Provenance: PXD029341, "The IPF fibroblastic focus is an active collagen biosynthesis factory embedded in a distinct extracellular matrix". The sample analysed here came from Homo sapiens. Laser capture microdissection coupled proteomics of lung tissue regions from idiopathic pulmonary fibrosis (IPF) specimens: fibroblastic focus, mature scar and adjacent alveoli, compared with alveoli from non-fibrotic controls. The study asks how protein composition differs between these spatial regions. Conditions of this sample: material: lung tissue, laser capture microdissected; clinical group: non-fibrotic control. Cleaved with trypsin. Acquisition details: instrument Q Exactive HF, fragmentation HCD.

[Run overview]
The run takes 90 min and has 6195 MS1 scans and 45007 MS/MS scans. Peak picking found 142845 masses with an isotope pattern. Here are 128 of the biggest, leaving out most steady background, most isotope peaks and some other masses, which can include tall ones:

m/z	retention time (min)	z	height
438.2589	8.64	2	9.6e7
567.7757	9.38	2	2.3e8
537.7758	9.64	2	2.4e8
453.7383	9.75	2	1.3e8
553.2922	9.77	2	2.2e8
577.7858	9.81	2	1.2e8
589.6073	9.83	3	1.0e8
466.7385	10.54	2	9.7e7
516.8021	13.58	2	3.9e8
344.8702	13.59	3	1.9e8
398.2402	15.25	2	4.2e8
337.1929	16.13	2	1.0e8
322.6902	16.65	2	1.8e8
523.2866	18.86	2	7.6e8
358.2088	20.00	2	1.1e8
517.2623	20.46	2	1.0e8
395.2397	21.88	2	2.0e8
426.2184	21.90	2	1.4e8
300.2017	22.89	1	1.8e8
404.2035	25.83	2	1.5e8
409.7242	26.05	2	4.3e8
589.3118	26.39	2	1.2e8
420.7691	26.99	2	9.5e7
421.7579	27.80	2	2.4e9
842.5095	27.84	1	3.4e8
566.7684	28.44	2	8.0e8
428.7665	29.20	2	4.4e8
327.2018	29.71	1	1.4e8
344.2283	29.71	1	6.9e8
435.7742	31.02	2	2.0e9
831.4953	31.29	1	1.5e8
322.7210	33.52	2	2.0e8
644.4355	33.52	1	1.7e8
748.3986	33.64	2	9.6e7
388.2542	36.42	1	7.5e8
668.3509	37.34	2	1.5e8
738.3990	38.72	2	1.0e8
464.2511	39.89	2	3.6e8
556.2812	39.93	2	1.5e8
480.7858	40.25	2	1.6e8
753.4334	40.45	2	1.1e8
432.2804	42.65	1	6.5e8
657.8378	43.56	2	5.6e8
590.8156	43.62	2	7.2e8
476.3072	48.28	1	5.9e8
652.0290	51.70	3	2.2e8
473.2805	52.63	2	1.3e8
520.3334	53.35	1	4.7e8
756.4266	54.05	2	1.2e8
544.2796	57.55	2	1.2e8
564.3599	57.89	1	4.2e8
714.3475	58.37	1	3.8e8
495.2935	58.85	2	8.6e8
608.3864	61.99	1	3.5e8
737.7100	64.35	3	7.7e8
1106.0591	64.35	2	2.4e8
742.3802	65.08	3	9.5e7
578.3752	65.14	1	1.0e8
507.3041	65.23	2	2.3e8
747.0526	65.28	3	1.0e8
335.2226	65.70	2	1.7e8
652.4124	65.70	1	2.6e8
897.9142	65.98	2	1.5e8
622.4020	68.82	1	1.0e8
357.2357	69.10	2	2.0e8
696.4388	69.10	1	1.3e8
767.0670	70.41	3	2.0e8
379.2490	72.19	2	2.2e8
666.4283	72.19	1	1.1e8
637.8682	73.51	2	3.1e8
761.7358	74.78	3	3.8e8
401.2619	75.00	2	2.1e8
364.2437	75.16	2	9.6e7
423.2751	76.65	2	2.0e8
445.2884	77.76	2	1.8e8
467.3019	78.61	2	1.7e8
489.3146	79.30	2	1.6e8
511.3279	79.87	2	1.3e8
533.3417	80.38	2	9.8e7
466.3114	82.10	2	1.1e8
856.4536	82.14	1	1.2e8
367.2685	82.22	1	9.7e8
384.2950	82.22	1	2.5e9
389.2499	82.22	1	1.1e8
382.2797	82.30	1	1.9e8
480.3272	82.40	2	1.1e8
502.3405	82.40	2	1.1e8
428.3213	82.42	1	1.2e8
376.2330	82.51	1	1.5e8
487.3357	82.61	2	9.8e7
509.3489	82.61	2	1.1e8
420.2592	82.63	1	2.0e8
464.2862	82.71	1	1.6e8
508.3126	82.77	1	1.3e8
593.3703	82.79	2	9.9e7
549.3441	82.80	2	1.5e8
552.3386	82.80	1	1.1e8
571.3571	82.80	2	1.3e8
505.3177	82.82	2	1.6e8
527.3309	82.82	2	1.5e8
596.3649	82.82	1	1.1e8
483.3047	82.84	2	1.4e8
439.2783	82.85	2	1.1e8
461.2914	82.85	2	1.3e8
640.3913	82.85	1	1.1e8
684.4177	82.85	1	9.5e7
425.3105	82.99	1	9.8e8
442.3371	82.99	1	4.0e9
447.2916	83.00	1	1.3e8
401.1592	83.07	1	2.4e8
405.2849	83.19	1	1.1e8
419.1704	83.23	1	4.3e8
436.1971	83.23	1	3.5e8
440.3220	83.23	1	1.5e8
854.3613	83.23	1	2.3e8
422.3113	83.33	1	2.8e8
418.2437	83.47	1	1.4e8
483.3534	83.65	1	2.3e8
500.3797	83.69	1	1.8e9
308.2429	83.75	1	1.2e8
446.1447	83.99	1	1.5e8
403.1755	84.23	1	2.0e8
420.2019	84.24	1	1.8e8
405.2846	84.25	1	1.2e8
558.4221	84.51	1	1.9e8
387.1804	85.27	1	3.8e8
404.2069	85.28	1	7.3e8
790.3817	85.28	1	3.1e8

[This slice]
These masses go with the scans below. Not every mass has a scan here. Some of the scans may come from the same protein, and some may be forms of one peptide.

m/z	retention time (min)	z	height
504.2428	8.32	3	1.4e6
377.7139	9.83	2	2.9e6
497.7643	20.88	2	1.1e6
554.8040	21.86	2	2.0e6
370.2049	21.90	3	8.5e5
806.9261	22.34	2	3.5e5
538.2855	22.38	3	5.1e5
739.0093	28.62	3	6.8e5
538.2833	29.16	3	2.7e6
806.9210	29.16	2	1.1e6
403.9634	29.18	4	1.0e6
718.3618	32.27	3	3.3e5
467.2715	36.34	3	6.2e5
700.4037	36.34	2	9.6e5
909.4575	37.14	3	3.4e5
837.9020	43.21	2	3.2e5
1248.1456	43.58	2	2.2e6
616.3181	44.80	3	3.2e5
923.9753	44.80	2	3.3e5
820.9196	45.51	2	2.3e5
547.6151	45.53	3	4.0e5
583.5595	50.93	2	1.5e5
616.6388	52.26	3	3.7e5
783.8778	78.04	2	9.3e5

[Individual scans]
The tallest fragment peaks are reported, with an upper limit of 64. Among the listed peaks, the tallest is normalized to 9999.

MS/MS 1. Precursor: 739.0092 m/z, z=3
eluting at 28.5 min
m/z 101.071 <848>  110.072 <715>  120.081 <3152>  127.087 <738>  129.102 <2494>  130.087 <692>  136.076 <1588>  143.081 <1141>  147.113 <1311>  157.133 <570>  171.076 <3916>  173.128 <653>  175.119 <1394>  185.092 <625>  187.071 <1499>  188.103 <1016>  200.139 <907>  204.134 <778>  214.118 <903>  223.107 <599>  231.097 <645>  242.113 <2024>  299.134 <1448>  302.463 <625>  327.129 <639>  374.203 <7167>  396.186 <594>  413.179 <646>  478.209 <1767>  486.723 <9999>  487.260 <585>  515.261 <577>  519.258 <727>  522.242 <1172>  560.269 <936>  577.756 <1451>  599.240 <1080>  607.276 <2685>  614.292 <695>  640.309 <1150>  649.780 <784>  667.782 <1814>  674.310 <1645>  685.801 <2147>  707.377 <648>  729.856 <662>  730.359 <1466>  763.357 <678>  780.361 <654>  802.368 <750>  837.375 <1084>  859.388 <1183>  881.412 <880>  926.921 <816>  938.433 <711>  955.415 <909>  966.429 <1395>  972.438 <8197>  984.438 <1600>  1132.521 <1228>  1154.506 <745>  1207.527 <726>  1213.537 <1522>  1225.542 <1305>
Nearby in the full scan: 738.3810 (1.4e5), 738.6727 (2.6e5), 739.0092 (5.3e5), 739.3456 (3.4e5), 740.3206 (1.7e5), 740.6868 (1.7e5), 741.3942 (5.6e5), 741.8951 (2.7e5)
Best match: none found

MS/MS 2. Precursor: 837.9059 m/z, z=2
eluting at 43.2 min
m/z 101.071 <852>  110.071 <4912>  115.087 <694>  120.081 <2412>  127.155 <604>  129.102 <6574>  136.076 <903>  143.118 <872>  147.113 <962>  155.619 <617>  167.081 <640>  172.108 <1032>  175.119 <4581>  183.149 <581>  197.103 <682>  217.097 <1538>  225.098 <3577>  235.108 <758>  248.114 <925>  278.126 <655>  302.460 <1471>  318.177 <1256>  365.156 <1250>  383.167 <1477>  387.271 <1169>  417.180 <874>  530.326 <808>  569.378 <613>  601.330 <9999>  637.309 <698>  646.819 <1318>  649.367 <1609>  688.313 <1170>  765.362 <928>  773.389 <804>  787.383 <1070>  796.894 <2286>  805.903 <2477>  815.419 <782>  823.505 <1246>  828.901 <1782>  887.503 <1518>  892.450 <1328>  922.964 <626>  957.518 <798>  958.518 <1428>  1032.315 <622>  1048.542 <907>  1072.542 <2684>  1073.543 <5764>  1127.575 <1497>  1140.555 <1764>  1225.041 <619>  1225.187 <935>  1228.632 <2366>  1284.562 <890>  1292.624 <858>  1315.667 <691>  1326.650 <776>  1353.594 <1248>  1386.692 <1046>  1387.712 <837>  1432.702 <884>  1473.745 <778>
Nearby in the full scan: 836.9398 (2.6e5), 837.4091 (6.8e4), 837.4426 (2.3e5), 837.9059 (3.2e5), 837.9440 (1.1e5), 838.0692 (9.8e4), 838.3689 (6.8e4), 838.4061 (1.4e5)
Best match: HSASPM[Oxidation]GVQDFDIVR
Conf.: 90%
Alternatives: nothing close
From: Thromboxane-A synthase (TBXAS1, P24557)
Assigned peaks: y1 = 175.119 | y3 = 387.271 | y5 = 649.367 | y7 = 892.450 | y9 = 1048.542 | y11 = 1292.624 | y11 2+ = 646.819 | b2 = 225.098 | b4 = 383.167 | y11-CH4SO = 1228.632 | y12-CH4SO = 1315.667 | y13-CH4SO = 1386.692 | b3-H2O = 278.126 | b4-H2O = 365.156 | a2 = 197.103 | precursor-CH4SO 2+ = 805.903 | precursor-H2O 2+ = 828.901 | Q immonium = 101.071 | H immonium = 110.071 | F immonium = 120.081

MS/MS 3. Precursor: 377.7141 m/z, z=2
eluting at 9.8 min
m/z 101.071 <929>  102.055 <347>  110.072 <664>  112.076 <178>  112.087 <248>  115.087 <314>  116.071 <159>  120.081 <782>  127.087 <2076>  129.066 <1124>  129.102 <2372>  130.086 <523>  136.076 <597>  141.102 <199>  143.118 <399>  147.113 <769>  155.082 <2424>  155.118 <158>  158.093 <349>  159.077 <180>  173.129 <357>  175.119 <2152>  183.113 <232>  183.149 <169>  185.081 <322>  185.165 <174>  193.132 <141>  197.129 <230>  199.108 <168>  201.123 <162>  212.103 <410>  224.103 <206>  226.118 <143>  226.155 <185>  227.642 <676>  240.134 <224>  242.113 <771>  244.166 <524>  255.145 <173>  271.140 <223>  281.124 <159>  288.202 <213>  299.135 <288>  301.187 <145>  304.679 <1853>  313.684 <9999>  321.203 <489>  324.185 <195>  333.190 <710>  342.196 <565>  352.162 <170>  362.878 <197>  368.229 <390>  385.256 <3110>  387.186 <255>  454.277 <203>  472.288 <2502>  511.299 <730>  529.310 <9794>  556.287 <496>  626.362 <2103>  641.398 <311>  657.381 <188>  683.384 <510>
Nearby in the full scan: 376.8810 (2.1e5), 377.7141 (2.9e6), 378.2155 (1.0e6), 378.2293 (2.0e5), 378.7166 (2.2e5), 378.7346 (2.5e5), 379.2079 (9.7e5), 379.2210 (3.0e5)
Best match: AGPGSPLR
Conf.: 99%
Alternatives: nothing close
From: Tyrosine-protein phosphatase non-receptor type 6 (PTPN6, P29350)
Assigned peaks: y1 = 175.119 | y2 = 288.202 | y3 = 385.256 | y4 = 472.288 | y5 = 529.310 | y6 = 626.362 | y6 2+ = 313.684 | y7 = 683.384 | y7 2+ = 342.196 | b2 = 129.066 | b3 = 226.118 | y1-NH3 = 158.093 | y3-NH3 = 368.229 | y4-H2O = 454.277 | y4-H2O 2+ = 227.642 | y5-H2O = 511.299 | y6-H2O 2+ = 304.679 | y7-H2O 2+ = 333.190 | b5-H2O = 352.162 | a2 = 101.071 | internal GP-CO = 127.087 | internal GP = 155.082 | internal GPG = 212.103 | internal PGS-H2O = 224.103 | internal PGS = 242.113 | internal GPGS = 299.135 | R-NH3 immonium = 112.087

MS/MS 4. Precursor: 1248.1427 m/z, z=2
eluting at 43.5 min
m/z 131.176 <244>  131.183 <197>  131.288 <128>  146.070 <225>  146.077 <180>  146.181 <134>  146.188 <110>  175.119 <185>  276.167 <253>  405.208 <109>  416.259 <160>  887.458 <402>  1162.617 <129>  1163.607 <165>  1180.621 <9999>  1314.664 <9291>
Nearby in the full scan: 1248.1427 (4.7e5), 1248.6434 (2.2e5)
Best match: unidentified

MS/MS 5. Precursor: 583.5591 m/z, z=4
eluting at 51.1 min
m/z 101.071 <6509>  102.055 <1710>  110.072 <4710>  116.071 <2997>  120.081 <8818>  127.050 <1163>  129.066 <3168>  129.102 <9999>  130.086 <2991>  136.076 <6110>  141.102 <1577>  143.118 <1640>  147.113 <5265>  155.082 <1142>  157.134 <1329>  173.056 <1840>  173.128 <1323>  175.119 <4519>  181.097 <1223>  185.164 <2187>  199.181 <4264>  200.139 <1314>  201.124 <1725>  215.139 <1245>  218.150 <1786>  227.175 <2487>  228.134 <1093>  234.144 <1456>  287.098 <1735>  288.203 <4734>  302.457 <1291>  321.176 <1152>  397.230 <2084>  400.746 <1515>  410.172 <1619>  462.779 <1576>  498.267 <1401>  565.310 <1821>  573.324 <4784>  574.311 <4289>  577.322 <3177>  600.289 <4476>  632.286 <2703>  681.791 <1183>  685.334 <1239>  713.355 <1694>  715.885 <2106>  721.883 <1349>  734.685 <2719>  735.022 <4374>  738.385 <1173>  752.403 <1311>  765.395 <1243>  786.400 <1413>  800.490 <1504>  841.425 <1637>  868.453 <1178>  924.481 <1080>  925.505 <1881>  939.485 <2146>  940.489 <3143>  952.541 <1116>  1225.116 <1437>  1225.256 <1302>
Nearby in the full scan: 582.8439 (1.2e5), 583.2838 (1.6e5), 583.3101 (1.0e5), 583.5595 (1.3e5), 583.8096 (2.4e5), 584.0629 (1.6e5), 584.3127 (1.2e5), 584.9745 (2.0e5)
Best match: unknown

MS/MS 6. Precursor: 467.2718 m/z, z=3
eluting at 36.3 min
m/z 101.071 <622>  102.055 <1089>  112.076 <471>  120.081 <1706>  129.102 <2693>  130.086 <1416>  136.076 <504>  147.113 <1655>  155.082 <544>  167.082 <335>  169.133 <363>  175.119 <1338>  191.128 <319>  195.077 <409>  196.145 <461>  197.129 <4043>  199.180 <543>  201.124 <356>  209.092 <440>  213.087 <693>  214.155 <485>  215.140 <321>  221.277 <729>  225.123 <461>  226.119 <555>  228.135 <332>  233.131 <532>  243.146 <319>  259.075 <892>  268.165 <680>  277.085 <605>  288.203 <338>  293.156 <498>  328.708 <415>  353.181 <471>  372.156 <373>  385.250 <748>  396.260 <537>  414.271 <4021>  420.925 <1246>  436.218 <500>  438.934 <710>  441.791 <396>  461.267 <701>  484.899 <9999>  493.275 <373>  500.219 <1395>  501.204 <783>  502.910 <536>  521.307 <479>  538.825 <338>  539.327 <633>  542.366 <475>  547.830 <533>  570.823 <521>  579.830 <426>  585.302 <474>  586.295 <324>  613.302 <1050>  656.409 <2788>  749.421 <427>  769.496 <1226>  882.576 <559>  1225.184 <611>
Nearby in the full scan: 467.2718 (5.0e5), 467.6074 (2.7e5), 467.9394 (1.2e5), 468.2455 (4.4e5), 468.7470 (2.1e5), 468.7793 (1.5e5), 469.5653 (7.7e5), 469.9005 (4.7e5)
Best match: QLEM[Oxidation]ILNKPGLK
Conf.: 99%
Alternatives: nothing close
From: Aldo-keto reductase family 1 member C1 (AKR1C1, Q04828) (or a close relative)
Assigned peaks: y1 = 147.113 | y4 = 414.271 | y5 = 542.366 | y6 = 656.409 | y6 2+ = 328.708 | y7 = 769.496 | y7 2+ = 385.250 | y8 = 882.576 | y8 2+ = 441.791 | y10 2+ = 579.830 | y1-H2O = 129.102 | y1-NH3 = 130.086 | y4-H2O = 396.260 | y10-CH4SO 2+ = 547.830 | y10-H2O 2+ = 570.823 | b2-NH3 = 225.123 | b3-H2O = 353.181 | b4-H2O = 500.219 | b4-NH3 = 501.204 | b5-H2O = 613.302 | a1 = 101.071 | a2 = 214.155 | precursor-H2O 3+ = 461.267 | internal PGL = 268.165 | E immonium = 102.055

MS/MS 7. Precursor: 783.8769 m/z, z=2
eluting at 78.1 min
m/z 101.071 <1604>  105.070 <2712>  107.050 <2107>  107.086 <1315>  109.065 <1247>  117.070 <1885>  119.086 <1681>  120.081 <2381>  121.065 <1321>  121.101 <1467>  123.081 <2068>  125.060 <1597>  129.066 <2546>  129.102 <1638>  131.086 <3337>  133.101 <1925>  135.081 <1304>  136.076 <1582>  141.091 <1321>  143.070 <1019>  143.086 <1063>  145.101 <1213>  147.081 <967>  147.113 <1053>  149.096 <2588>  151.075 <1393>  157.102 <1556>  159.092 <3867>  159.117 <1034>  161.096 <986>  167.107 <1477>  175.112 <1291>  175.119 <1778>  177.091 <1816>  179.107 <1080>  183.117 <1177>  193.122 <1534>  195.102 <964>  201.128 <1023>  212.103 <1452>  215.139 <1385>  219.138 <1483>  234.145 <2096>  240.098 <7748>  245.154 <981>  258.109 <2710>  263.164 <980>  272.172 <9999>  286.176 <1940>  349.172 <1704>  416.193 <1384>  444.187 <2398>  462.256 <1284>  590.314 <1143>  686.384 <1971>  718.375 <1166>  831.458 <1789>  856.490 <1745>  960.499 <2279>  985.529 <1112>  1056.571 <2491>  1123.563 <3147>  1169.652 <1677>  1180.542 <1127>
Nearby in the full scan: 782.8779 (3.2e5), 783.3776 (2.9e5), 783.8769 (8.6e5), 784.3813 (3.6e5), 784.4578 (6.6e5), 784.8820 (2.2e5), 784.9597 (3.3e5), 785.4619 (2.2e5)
Best match: [Acetyl]-SQWYELQQLDSK
Conf.: 99%
Alternatives: nothing close
From: Signal transducer and activator of transcription 1-alpha/beta (STAT1, P42224)
Assigned peaks: y1 = 147.113 | y2 = 234.145 | y3 = 349.172 | y4 = 462.256 | y5 = 590.314 | y6 = 718.375 | y7 = 831.458 | y8 = 960.499 | y9 = 1123.563 | b2 = 258.109 | b3 = 444.187 | y1-H2O = 129.102 | b2-H2O = 240.098 | a3 = 416.193 | Q immonium = 101.071 | Y immonium = 136.076 | W immonium = 159.092
Apparently also in the isolation window: TIAIIAEGIPEALTR, charge 2, m/z 784.46; its peaks: y1 = 175.119 | b2 = 215.139 | b3 = 286.176 | y6 = 686.384 | y8 = 856.490 | y9 = 985.529 | y10 = 1056.571 | y11 = 1169.652

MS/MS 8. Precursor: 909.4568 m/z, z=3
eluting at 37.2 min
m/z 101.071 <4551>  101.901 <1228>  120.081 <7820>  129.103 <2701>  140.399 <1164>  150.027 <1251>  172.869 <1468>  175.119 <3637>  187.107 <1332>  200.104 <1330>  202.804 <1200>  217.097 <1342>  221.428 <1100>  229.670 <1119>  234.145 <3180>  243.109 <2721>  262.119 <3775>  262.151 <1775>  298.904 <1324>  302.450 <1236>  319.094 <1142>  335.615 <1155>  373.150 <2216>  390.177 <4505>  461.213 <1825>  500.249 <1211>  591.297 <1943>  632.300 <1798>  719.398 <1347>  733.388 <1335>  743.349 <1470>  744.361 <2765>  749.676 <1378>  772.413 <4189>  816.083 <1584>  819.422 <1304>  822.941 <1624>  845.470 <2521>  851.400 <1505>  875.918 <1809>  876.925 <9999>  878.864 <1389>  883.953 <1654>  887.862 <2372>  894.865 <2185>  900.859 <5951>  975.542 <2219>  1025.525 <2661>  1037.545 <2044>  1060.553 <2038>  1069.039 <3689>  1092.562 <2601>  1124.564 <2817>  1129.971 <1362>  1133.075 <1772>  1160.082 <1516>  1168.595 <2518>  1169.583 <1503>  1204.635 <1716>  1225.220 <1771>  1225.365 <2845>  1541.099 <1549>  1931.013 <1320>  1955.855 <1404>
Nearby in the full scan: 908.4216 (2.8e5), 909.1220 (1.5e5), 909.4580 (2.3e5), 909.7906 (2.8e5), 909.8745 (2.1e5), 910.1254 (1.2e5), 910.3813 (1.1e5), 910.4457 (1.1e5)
Best match: FNQAQSGNIQSTVM[Oxidation]LDKQKELDSK picked at isotope +1
Conf.: 90%
Alternatives: nothing close
From: Signal transducer and activator of transcription 1-alpha/beta (STAT1, P42224)
Assigned peaks: y2 = 234.145 | y5 = 591.297 | y6 = 719.398 | y8 = 975.542 | y14 2+ = 819.422 | y18 2+ = 1025.525 | y19 2+ = 1069.039 | y20 2+ = 1133.075 | y21 2+ = 1168.595 | b2 = 262.119 | b3 = 390.177 | b4 = 461.213 | y1-H2O = 129.103 | y20-NH3 2+ = 1124.564 | y21-NH3 2+ = 1160.082 | b3-NH3 = 373.150 | Q immonium = 101.071 | F immonium = 120.081

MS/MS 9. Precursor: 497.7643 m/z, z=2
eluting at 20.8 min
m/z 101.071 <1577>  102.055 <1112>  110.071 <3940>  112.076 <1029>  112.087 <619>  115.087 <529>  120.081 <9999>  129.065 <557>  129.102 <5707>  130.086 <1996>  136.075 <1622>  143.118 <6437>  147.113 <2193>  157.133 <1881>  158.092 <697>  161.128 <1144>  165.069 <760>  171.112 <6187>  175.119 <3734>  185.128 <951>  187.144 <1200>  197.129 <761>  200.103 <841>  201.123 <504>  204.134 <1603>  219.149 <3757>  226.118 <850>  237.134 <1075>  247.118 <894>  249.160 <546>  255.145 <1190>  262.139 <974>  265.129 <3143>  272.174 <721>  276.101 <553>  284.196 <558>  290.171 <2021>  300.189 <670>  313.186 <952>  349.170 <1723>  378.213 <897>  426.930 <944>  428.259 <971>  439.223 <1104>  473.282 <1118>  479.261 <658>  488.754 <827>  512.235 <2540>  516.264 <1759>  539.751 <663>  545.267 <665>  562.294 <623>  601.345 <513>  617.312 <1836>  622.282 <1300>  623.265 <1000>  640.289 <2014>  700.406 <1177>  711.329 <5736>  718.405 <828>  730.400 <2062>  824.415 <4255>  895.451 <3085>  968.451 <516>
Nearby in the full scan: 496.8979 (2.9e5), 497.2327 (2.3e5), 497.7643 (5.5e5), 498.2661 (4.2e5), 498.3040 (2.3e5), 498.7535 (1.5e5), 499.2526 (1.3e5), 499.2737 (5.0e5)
Best match: VALAQYSDK
Conf.: 99%
Alternatives: nothing close
From: Collagen alpha-6(VI) chain (COL6A6, A6NMZ7)
Assigned peaks: y1 = 147.113 | y2 = 262.139 | y3 = 349.170 | y4 = 512.235 | y5 = 640.289 | y6 = 711.329 | y7 = 824.415 | y8 = 895.451 | b2 = 171.112 | b3 = 284.196 | y1-H2O = 129.102 | y1-NH3 = 130.086 | y5-H2O = 622.282 | y5-NH3 = 623.265 | y8-H2O 2+ = 439.223 | a2 = 143.118 | precursor-H2O 2+ = 488.754 | internal LAQ = 313.186 | Q immonium = 101.071 | Y immonium = 136.075

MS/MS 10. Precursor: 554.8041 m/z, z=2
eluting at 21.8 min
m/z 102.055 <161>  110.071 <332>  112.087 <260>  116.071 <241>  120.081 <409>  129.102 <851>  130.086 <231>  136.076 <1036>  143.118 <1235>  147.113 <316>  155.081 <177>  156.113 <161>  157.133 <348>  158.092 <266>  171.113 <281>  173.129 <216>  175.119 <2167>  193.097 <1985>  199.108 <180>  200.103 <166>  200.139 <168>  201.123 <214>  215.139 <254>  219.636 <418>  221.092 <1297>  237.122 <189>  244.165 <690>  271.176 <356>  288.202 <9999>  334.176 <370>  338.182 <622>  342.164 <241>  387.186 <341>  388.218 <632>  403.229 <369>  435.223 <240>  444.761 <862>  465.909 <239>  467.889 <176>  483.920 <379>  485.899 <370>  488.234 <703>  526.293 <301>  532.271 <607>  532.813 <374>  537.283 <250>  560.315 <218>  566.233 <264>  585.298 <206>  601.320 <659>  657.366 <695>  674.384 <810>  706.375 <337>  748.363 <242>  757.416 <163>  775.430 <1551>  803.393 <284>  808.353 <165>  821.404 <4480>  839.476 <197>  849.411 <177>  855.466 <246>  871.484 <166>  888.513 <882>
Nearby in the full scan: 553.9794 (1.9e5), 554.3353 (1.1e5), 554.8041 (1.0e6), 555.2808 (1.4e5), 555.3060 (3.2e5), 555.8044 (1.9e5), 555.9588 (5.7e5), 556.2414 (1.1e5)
Best match: GYLTK[Methyl]EDLR
Conf.: 90%
Alternatives: nothing close
From: Protein S100-A10 (S100A10, P60903)
Assigned peaks: y1 = 175.119 | y2 = 288.202 | y3 = 403.229 | y4 = 532.271 | y5 = 674.384 | y6 = 775.430 | y6 2+ = 388.218 | y7 = 888.513 | y7 2+ = 444.761 | y8 2+ = 526.293 | b2 = 221.092 | b3 = 334.176 | b4 = 435.223 | b6 = 706.375 | b7 = 821.404 | y1-NH3 = 158.092 | y2-NH3 = 271.176 | y6-H2O = 757.416 | y7-NH3 = 871.484 | b7-H2O = 803.393 | a2 = 193.097 | internal LT = 215.139 | internal TK[Methyl] = 244.165 | internal K[Methyl]ED = 387.186 | internal TK[Methyl]ED = 488.234 | E immonium = 102.055 | R-NH3 immonium = 112.087 | Y immonium = 136.076

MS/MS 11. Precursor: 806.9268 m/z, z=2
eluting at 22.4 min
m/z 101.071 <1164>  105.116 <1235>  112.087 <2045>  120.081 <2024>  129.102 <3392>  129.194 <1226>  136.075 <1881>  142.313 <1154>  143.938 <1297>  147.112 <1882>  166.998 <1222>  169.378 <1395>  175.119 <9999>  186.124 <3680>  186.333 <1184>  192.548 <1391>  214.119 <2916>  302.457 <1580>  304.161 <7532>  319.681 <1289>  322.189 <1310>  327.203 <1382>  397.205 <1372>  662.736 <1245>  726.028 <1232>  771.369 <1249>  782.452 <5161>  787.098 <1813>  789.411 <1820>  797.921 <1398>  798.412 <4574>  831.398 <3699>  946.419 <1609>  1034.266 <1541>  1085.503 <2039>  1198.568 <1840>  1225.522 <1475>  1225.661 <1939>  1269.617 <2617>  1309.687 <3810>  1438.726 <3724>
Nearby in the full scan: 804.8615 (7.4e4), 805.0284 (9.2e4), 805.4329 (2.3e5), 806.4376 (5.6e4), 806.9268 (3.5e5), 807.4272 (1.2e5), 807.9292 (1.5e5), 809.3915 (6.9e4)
Best match: NVIALRDQQAAEER
Conf.: 90%
Alternatives: nothing close
From: Thromboxane-A synthase (TBXAS1, P24557)
Assigned peaks: y1 = 175.119 | y2 = 304.161 | y7 = 831.398 | y8 = 946.419 | b2 = 214.119 | b3 = 327.203 | b7 = 782.452 | b12 = 1309.687 | b13 = 1438.726 | y9-NH3 = 1085.503 | y11-NH3 = 1269.617 | a2 = 186.124 | precursor-H2O 2+ = 797.921 | precursor-NH3 2+ = 798.412 | Q immonium = 101.071 | R-NH3 immonium = 112.087

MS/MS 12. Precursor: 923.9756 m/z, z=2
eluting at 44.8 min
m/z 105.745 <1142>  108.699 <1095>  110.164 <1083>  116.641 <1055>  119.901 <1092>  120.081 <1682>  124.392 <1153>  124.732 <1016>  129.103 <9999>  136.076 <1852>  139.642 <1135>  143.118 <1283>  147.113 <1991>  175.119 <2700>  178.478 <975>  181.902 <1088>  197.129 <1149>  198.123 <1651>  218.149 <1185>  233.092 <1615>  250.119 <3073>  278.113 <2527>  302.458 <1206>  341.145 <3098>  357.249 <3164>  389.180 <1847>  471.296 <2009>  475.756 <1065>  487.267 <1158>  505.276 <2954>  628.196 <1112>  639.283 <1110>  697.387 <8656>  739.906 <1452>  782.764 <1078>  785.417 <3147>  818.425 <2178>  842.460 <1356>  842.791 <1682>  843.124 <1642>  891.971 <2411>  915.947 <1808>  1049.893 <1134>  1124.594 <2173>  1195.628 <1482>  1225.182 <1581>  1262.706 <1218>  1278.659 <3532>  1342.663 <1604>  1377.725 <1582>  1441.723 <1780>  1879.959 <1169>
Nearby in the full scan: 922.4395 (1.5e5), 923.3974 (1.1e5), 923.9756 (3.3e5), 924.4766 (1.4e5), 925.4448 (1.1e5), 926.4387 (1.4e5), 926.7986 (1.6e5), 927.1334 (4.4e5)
Best match: NYKVM[Oxidation]AAENIPENPLK
Conf.: 99%
Alternatives: nothing close
From: Signal transducer and activator of transcription 1-alpha/beta (STAT1, P42224)
Assigned peaks: y1 = 147.113 | y3 = 357.249 | y4 = 471.296 | y6 = 697.387 | y10 = 1124.594 | y11 = 1195.628 | y12 = 1342.663 | y13 = 1441.723 | y14 2+ = 785.417 | b2 = 278.113 | b4 = 505.276 | y1-H2O = 129.103 | y12-CH4SO = 1278.659 | b3-NH3 = 389.180 | b4-H2O = 487.267 | a2 = 250.119 | precursor-CH4SO 2+ = 891.971 | internal PEN = 341.145 | Y immonium = 136.076

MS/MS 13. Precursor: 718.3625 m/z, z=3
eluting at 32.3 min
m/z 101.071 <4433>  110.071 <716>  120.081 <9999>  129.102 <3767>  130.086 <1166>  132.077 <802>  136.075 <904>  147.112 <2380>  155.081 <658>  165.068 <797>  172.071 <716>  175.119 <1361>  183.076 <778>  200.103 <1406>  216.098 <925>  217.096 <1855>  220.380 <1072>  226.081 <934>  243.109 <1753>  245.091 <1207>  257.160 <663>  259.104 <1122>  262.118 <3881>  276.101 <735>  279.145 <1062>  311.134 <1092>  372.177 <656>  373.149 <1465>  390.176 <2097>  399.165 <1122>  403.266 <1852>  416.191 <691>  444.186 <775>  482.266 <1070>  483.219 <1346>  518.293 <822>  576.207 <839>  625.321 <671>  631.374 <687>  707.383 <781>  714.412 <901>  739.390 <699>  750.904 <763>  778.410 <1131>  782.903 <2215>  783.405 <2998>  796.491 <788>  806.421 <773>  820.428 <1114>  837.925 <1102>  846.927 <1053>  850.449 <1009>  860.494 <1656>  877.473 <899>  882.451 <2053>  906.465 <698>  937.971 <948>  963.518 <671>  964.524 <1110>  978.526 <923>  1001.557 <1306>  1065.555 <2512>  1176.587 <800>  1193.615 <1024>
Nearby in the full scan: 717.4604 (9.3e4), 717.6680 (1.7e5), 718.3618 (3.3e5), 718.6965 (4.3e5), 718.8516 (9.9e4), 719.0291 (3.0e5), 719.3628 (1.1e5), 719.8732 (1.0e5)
Best match: FNQAQSGNIQSTVM[Oxidation]LDKQK
Conf.: 99%
Alternatives: nothing close
From: Signal transducer and activator of transcription 1-alpha/beta (STAT1, P42224)
Assigned peaks: y1 = 147.112 | y3 = 403.266 | y4 = 518.293 | y5 = 631.374 | y6 = 778.410 | y7 = 877.473 | y8 = 978.526 | y9 = 1065.555 | y10 = 1193.615 | y13 2+ = 739.390 | y14 2+ = 782.903 | y15 2+ = 846.927 | y16 2+ = 882.451 | b2 = 262.118 | b3 = 390.176 | y1-H2O = 129.102 | y1-NH3 = 130.086 | y2-H2O = 257.160 | y6-CH4SO = 714.412 | y9-CH4SO = 1001.557 | y10-NH3 = 1176.587 | y13-CH4SO 2+ = 707.383 | y14-CH4SO 2+ = 750.904 | y15-H2O 2+ = 837.925 | y16-CH4SO 2+ = 850.449 | y17-NH3 2+ = 937.971 | b2-NH3 = 245.091 | b3-NH3 = 373.149 | b4-NH3 = 444.186 | internal GN = 172.071 | internal QA = 200.103 | internal QS = 216.098 | internal NQ = 243.109 | internal SGN = 259.104 | Q immonium = 101.071 | F immonium = 120.081 | y14 2+ isotope = 783.405

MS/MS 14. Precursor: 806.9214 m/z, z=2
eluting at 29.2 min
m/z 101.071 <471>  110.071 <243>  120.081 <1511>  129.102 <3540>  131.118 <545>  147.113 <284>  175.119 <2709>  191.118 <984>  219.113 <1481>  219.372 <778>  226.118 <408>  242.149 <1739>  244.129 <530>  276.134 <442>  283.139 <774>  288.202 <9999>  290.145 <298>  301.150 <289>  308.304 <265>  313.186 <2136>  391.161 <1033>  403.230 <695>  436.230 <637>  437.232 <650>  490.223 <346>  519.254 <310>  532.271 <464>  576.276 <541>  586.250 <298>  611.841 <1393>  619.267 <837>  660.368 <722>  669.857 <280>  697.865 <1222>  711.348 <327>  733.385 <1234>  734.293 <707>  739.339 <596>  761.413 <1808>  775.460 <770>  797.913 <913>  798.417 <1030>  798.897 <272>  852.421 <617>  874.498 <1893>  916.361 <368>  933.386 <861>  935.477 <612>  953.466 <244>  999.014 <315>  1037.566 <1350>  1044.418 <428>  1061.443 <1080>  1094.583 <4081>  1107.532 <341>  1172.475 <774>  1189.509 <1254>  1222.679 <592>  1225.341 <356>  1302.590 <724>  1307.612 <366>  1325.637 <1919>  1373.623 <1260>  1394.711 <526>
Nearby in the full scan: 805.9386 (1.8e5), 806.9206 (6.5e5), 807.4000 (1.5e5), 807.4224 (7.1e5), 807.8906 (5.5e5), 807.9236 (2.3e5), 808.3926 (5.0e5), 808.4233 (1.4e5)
Against scan 10, the neutral mass is about 504.23 Da heavier. The peaks in common include scan 10's y1, y2, y3 and y4. Shifted by that mass: that scan's b7 to 1325.637 (b12 here).
Best match: FAGDKGYLTKEDLR
Conf.: 99%
Alternatives: nothing close
From: Protein S100-A10 (S100A10, P60903)
Assigned peaks: y1 = 175.119 | y2 = 288.202 | y3 = 403.230 | y4 = 532.271 | y5 = 660.368 | y6 = 761.413 | y7 = 874.498 | y8 = 1037.566 | y9 = 1094.583 | y10 = 1222.679 | y10 2+ = 611.841 | y12 2+ = 697.865 | y13 2+ = 733.385 | b2 = 219.113 | b3 = 276.134 | b4 = 391.161 | b5 = 519.254 | b6 = 576.276 | b7 = 739.339 | b8 = 852.421 | b9 = 953.466 | b12 = 1325.637 | b12-H2O = 1307.612 | b13-NH3 2+ = 711.348 | a2 = 191.118 | precursor-H2O 2+ = 797.913 | internal DK = 244.129 | internal GDK = 301.150 | F immonium = 120.081 | precursor-H2O 2+ isotope = 798.417
Apparently also in the isolation window: IQALQQQADEAEDR, charge 2, m/z 807.89; its peaks: b2 = 242.149 | y2 = 290.145 | b3 = 313.186 | y4 = 490.223 | y5 = 619.267 | y6 = 734.293 | y8 = 933.386 | y9 = 1061.443 | y10 = 1189.509 | y11 = 1302.590 | y12 = 1373.623

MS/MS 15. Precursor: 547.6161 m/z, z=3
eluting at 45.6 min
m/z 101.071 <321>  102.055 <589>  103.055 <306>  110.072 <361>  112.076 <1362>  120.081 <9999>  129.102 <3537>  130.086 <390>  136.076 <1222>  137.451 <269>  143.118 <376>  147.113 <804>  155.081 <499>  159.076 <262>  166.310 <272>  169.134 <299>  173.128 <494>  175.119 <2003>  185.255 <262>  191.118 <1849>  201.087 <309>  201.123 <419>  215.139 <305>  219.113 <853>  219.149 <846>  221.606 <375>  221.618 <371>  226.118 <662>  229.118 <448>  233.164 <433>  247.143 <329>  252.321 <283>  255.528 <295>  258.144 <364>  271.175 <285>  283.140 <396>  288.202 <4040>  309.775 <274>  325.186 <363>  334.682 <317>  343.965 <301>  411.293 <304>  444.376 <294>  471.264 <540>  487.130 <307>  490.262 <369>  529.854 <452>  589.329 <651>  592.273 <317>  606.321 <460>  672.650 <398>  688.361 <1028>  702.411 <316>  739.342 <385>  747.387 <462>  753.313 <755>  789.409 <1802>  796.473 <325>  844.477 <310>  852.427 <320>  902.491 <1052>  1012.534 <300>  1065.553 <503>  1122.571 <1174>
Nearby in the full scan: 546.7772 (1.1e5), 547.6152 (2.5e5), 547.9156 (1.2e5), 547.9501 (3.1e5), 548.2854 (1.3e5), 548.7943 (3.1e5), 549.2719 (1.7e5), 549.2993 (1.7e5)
Relative to scan 14, the neutral mass is about 28.00 Da heavier. The peaks in common include scan 14's b2, b7, b8, y1 and y2. Moved by the same mass: that scan's y5 to 688.361, y6 to 789.409, y7 to 902.491, y8 to 1065.553, y9 to 1122.571.
Best match: FAGDKGYLTK[Formyl]EDLR
Conf.: 85%
Alternatives: nothing close
From: Protein S100-A10 (S100A10, P60903)
Assigned peaks: y1 = 175.119 | y2 = 288.202 | y5 = 688.361 | y6 = 789.409 | y7 = 902.491 | y8 = 1065.553 | y9 = 1122.571 | y13 2+ = 747.387 | b2 = 219.113 | b7 = 739.342 | b8 = 852.427 | y2-NH3 = 271.175 | a2 = 191.118 | internal DL-CO = 201.123 | internal LT = 215.139 | internal DL = 229.118 | internal TK[Formyl] = 258.144 | E immonium = 102.055 | F immonium = 120.081 | Y immonium = 136.076

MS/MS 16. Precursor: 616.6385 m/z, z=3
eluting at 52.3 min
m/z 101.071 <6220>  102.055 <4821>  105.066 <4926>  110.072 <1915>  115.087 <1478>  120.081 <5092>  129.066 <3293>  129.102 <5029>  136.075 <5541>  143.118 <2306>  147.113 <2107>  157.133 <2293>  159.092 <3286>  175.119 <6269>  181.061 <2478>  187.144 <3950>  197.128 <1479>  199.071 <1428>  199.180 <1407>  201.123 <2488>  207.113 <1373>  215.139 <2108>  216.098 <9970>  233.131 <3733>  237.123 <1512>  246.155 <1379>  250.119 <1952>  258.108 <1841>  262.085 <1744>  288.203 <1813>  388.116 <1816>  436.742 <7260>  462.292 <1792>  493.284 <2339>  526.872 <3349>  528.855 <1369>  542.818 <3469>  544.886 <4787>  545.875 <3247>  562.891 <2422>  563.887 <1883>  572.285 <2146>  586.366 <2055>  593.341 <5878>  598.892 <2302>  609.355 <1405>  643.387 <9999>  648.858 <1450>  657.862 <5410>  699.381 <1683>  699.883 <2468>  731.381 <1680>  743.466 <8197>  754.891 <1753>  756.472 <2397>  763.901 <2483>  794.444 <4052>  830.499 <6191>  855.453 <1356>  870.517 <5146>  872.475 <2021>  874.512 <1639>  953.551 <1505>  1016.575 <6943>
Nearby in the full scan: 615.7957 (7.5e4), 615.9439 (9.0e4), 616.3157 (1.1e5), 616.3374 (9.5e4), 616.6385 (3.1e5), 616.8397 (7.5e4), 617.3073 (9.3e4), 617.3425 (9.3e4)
Best match: GAEEM[Oxidation]ETVIPVDVMRR
Conf.: 99%
Alternatives: nothing close
From: Parkinson disease protein 7 (PARK7, Q99497)
Assigned peaks: y1 = 175.119 | y7 = 872.475 | y7 2+ = 436.742 | y8 2+ = 493.284 | y9 2+ = 542.818 | y10 2+ = 593.341 | y11 2+ = 657.862 | y12 2+ = 731.381 | b2 = 129.066 | b3 = 258.108 | y7-NH3 = 855.453 | y11-H2O 2+ = 648.858 | y12-CH4SO 2+ = 699.381 | a2 = 101.071 | E immonium = 102.055 | y12-CH4SO 2+ isotope = 699.883

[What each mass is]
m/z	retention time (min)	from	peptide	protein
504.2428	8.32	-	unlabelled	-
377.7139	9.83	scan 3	AGPGSPLR	PTPN6
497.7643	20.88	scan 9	VALAQYSDK	COL6A6
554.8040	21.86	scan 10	GYLTK[Methyl]EDLR	S100A10
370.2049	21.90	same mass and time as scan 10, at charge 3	GYLTK[Methyl]EDLR	S100A10
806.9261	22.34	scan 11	NVIALRDQQAAEER	TBXAS1
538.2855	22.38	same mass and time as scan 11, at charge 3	NVIALRDQQAAEER	TBXAS1
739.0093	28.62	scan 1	unlabelled	-
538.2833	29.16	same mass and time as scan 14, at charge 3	FAGDKGYLTKEDLR	S100A10
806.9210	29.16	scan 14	FAGDKGYLTKEDLR	S100A10
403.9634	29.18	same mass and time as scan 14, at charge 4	FAGDKGYLTKEDLR	S100A10
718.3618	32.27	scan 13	FNQAQSGNIQSTVM[Oxidation]LDKQK	STAT1
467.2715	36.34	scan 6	QLEM[Oxidation]ILNKPGLK	AKR1C1 (or a close relative)
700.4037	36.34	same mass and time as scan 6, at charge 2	QLEM[Oxidation]ILNKPGLK	AKR1C1 (or a close relative)
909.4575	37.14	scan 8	FNQAQSGNIQSTVM[Oxidation]LDKQKELDSK picked at isotope +1	STAT1
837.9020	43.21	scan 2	HSASPM[Oxidation]GVQDFDIVR	TBXAS1
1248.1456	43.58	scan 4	unlabelled	-
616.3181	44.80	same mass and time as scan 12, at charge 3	NYKVM[Oxidation]AAENIPENPLK	STAT1
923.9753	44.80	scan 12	NYKVM[Oxidation]AAENIPENPLK	STAT1
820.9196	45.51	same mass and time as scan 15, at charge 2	FAGDKGYLTK[Formyl]EDLR	S100A10
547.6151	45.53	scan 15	FAGDKGYLTK[Formyl]EDLR	S100A10
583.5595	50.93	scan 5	unlabelled	-
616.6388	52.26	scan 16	GAEEM[Oxidation]ETVIPVDVMRR	PARK7
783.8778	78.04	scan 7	[Acetyl]-SQWYELQQLDSK	STAT1

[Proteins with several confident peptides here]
- Scans 2 and 11: 2 peptides of Thromboxane-A synthase (TBXAS1, P24557). These scans cover residues 261-274 and 287-301 of its 533 residues.
- Scans 7, 8, 12 and 13: 4 peptides of Signal transducer and activator of transcription 1-alpha/beta (STAT1, P42224). These scans cover residues 2-13, 122-145 and 650-665 of its 750 residues.
- Scans 10, 14 and 15: 2 peptides of Protein S100-A10 (S100A10, P60903). These scans cover residues 19-32 of its 97 residues.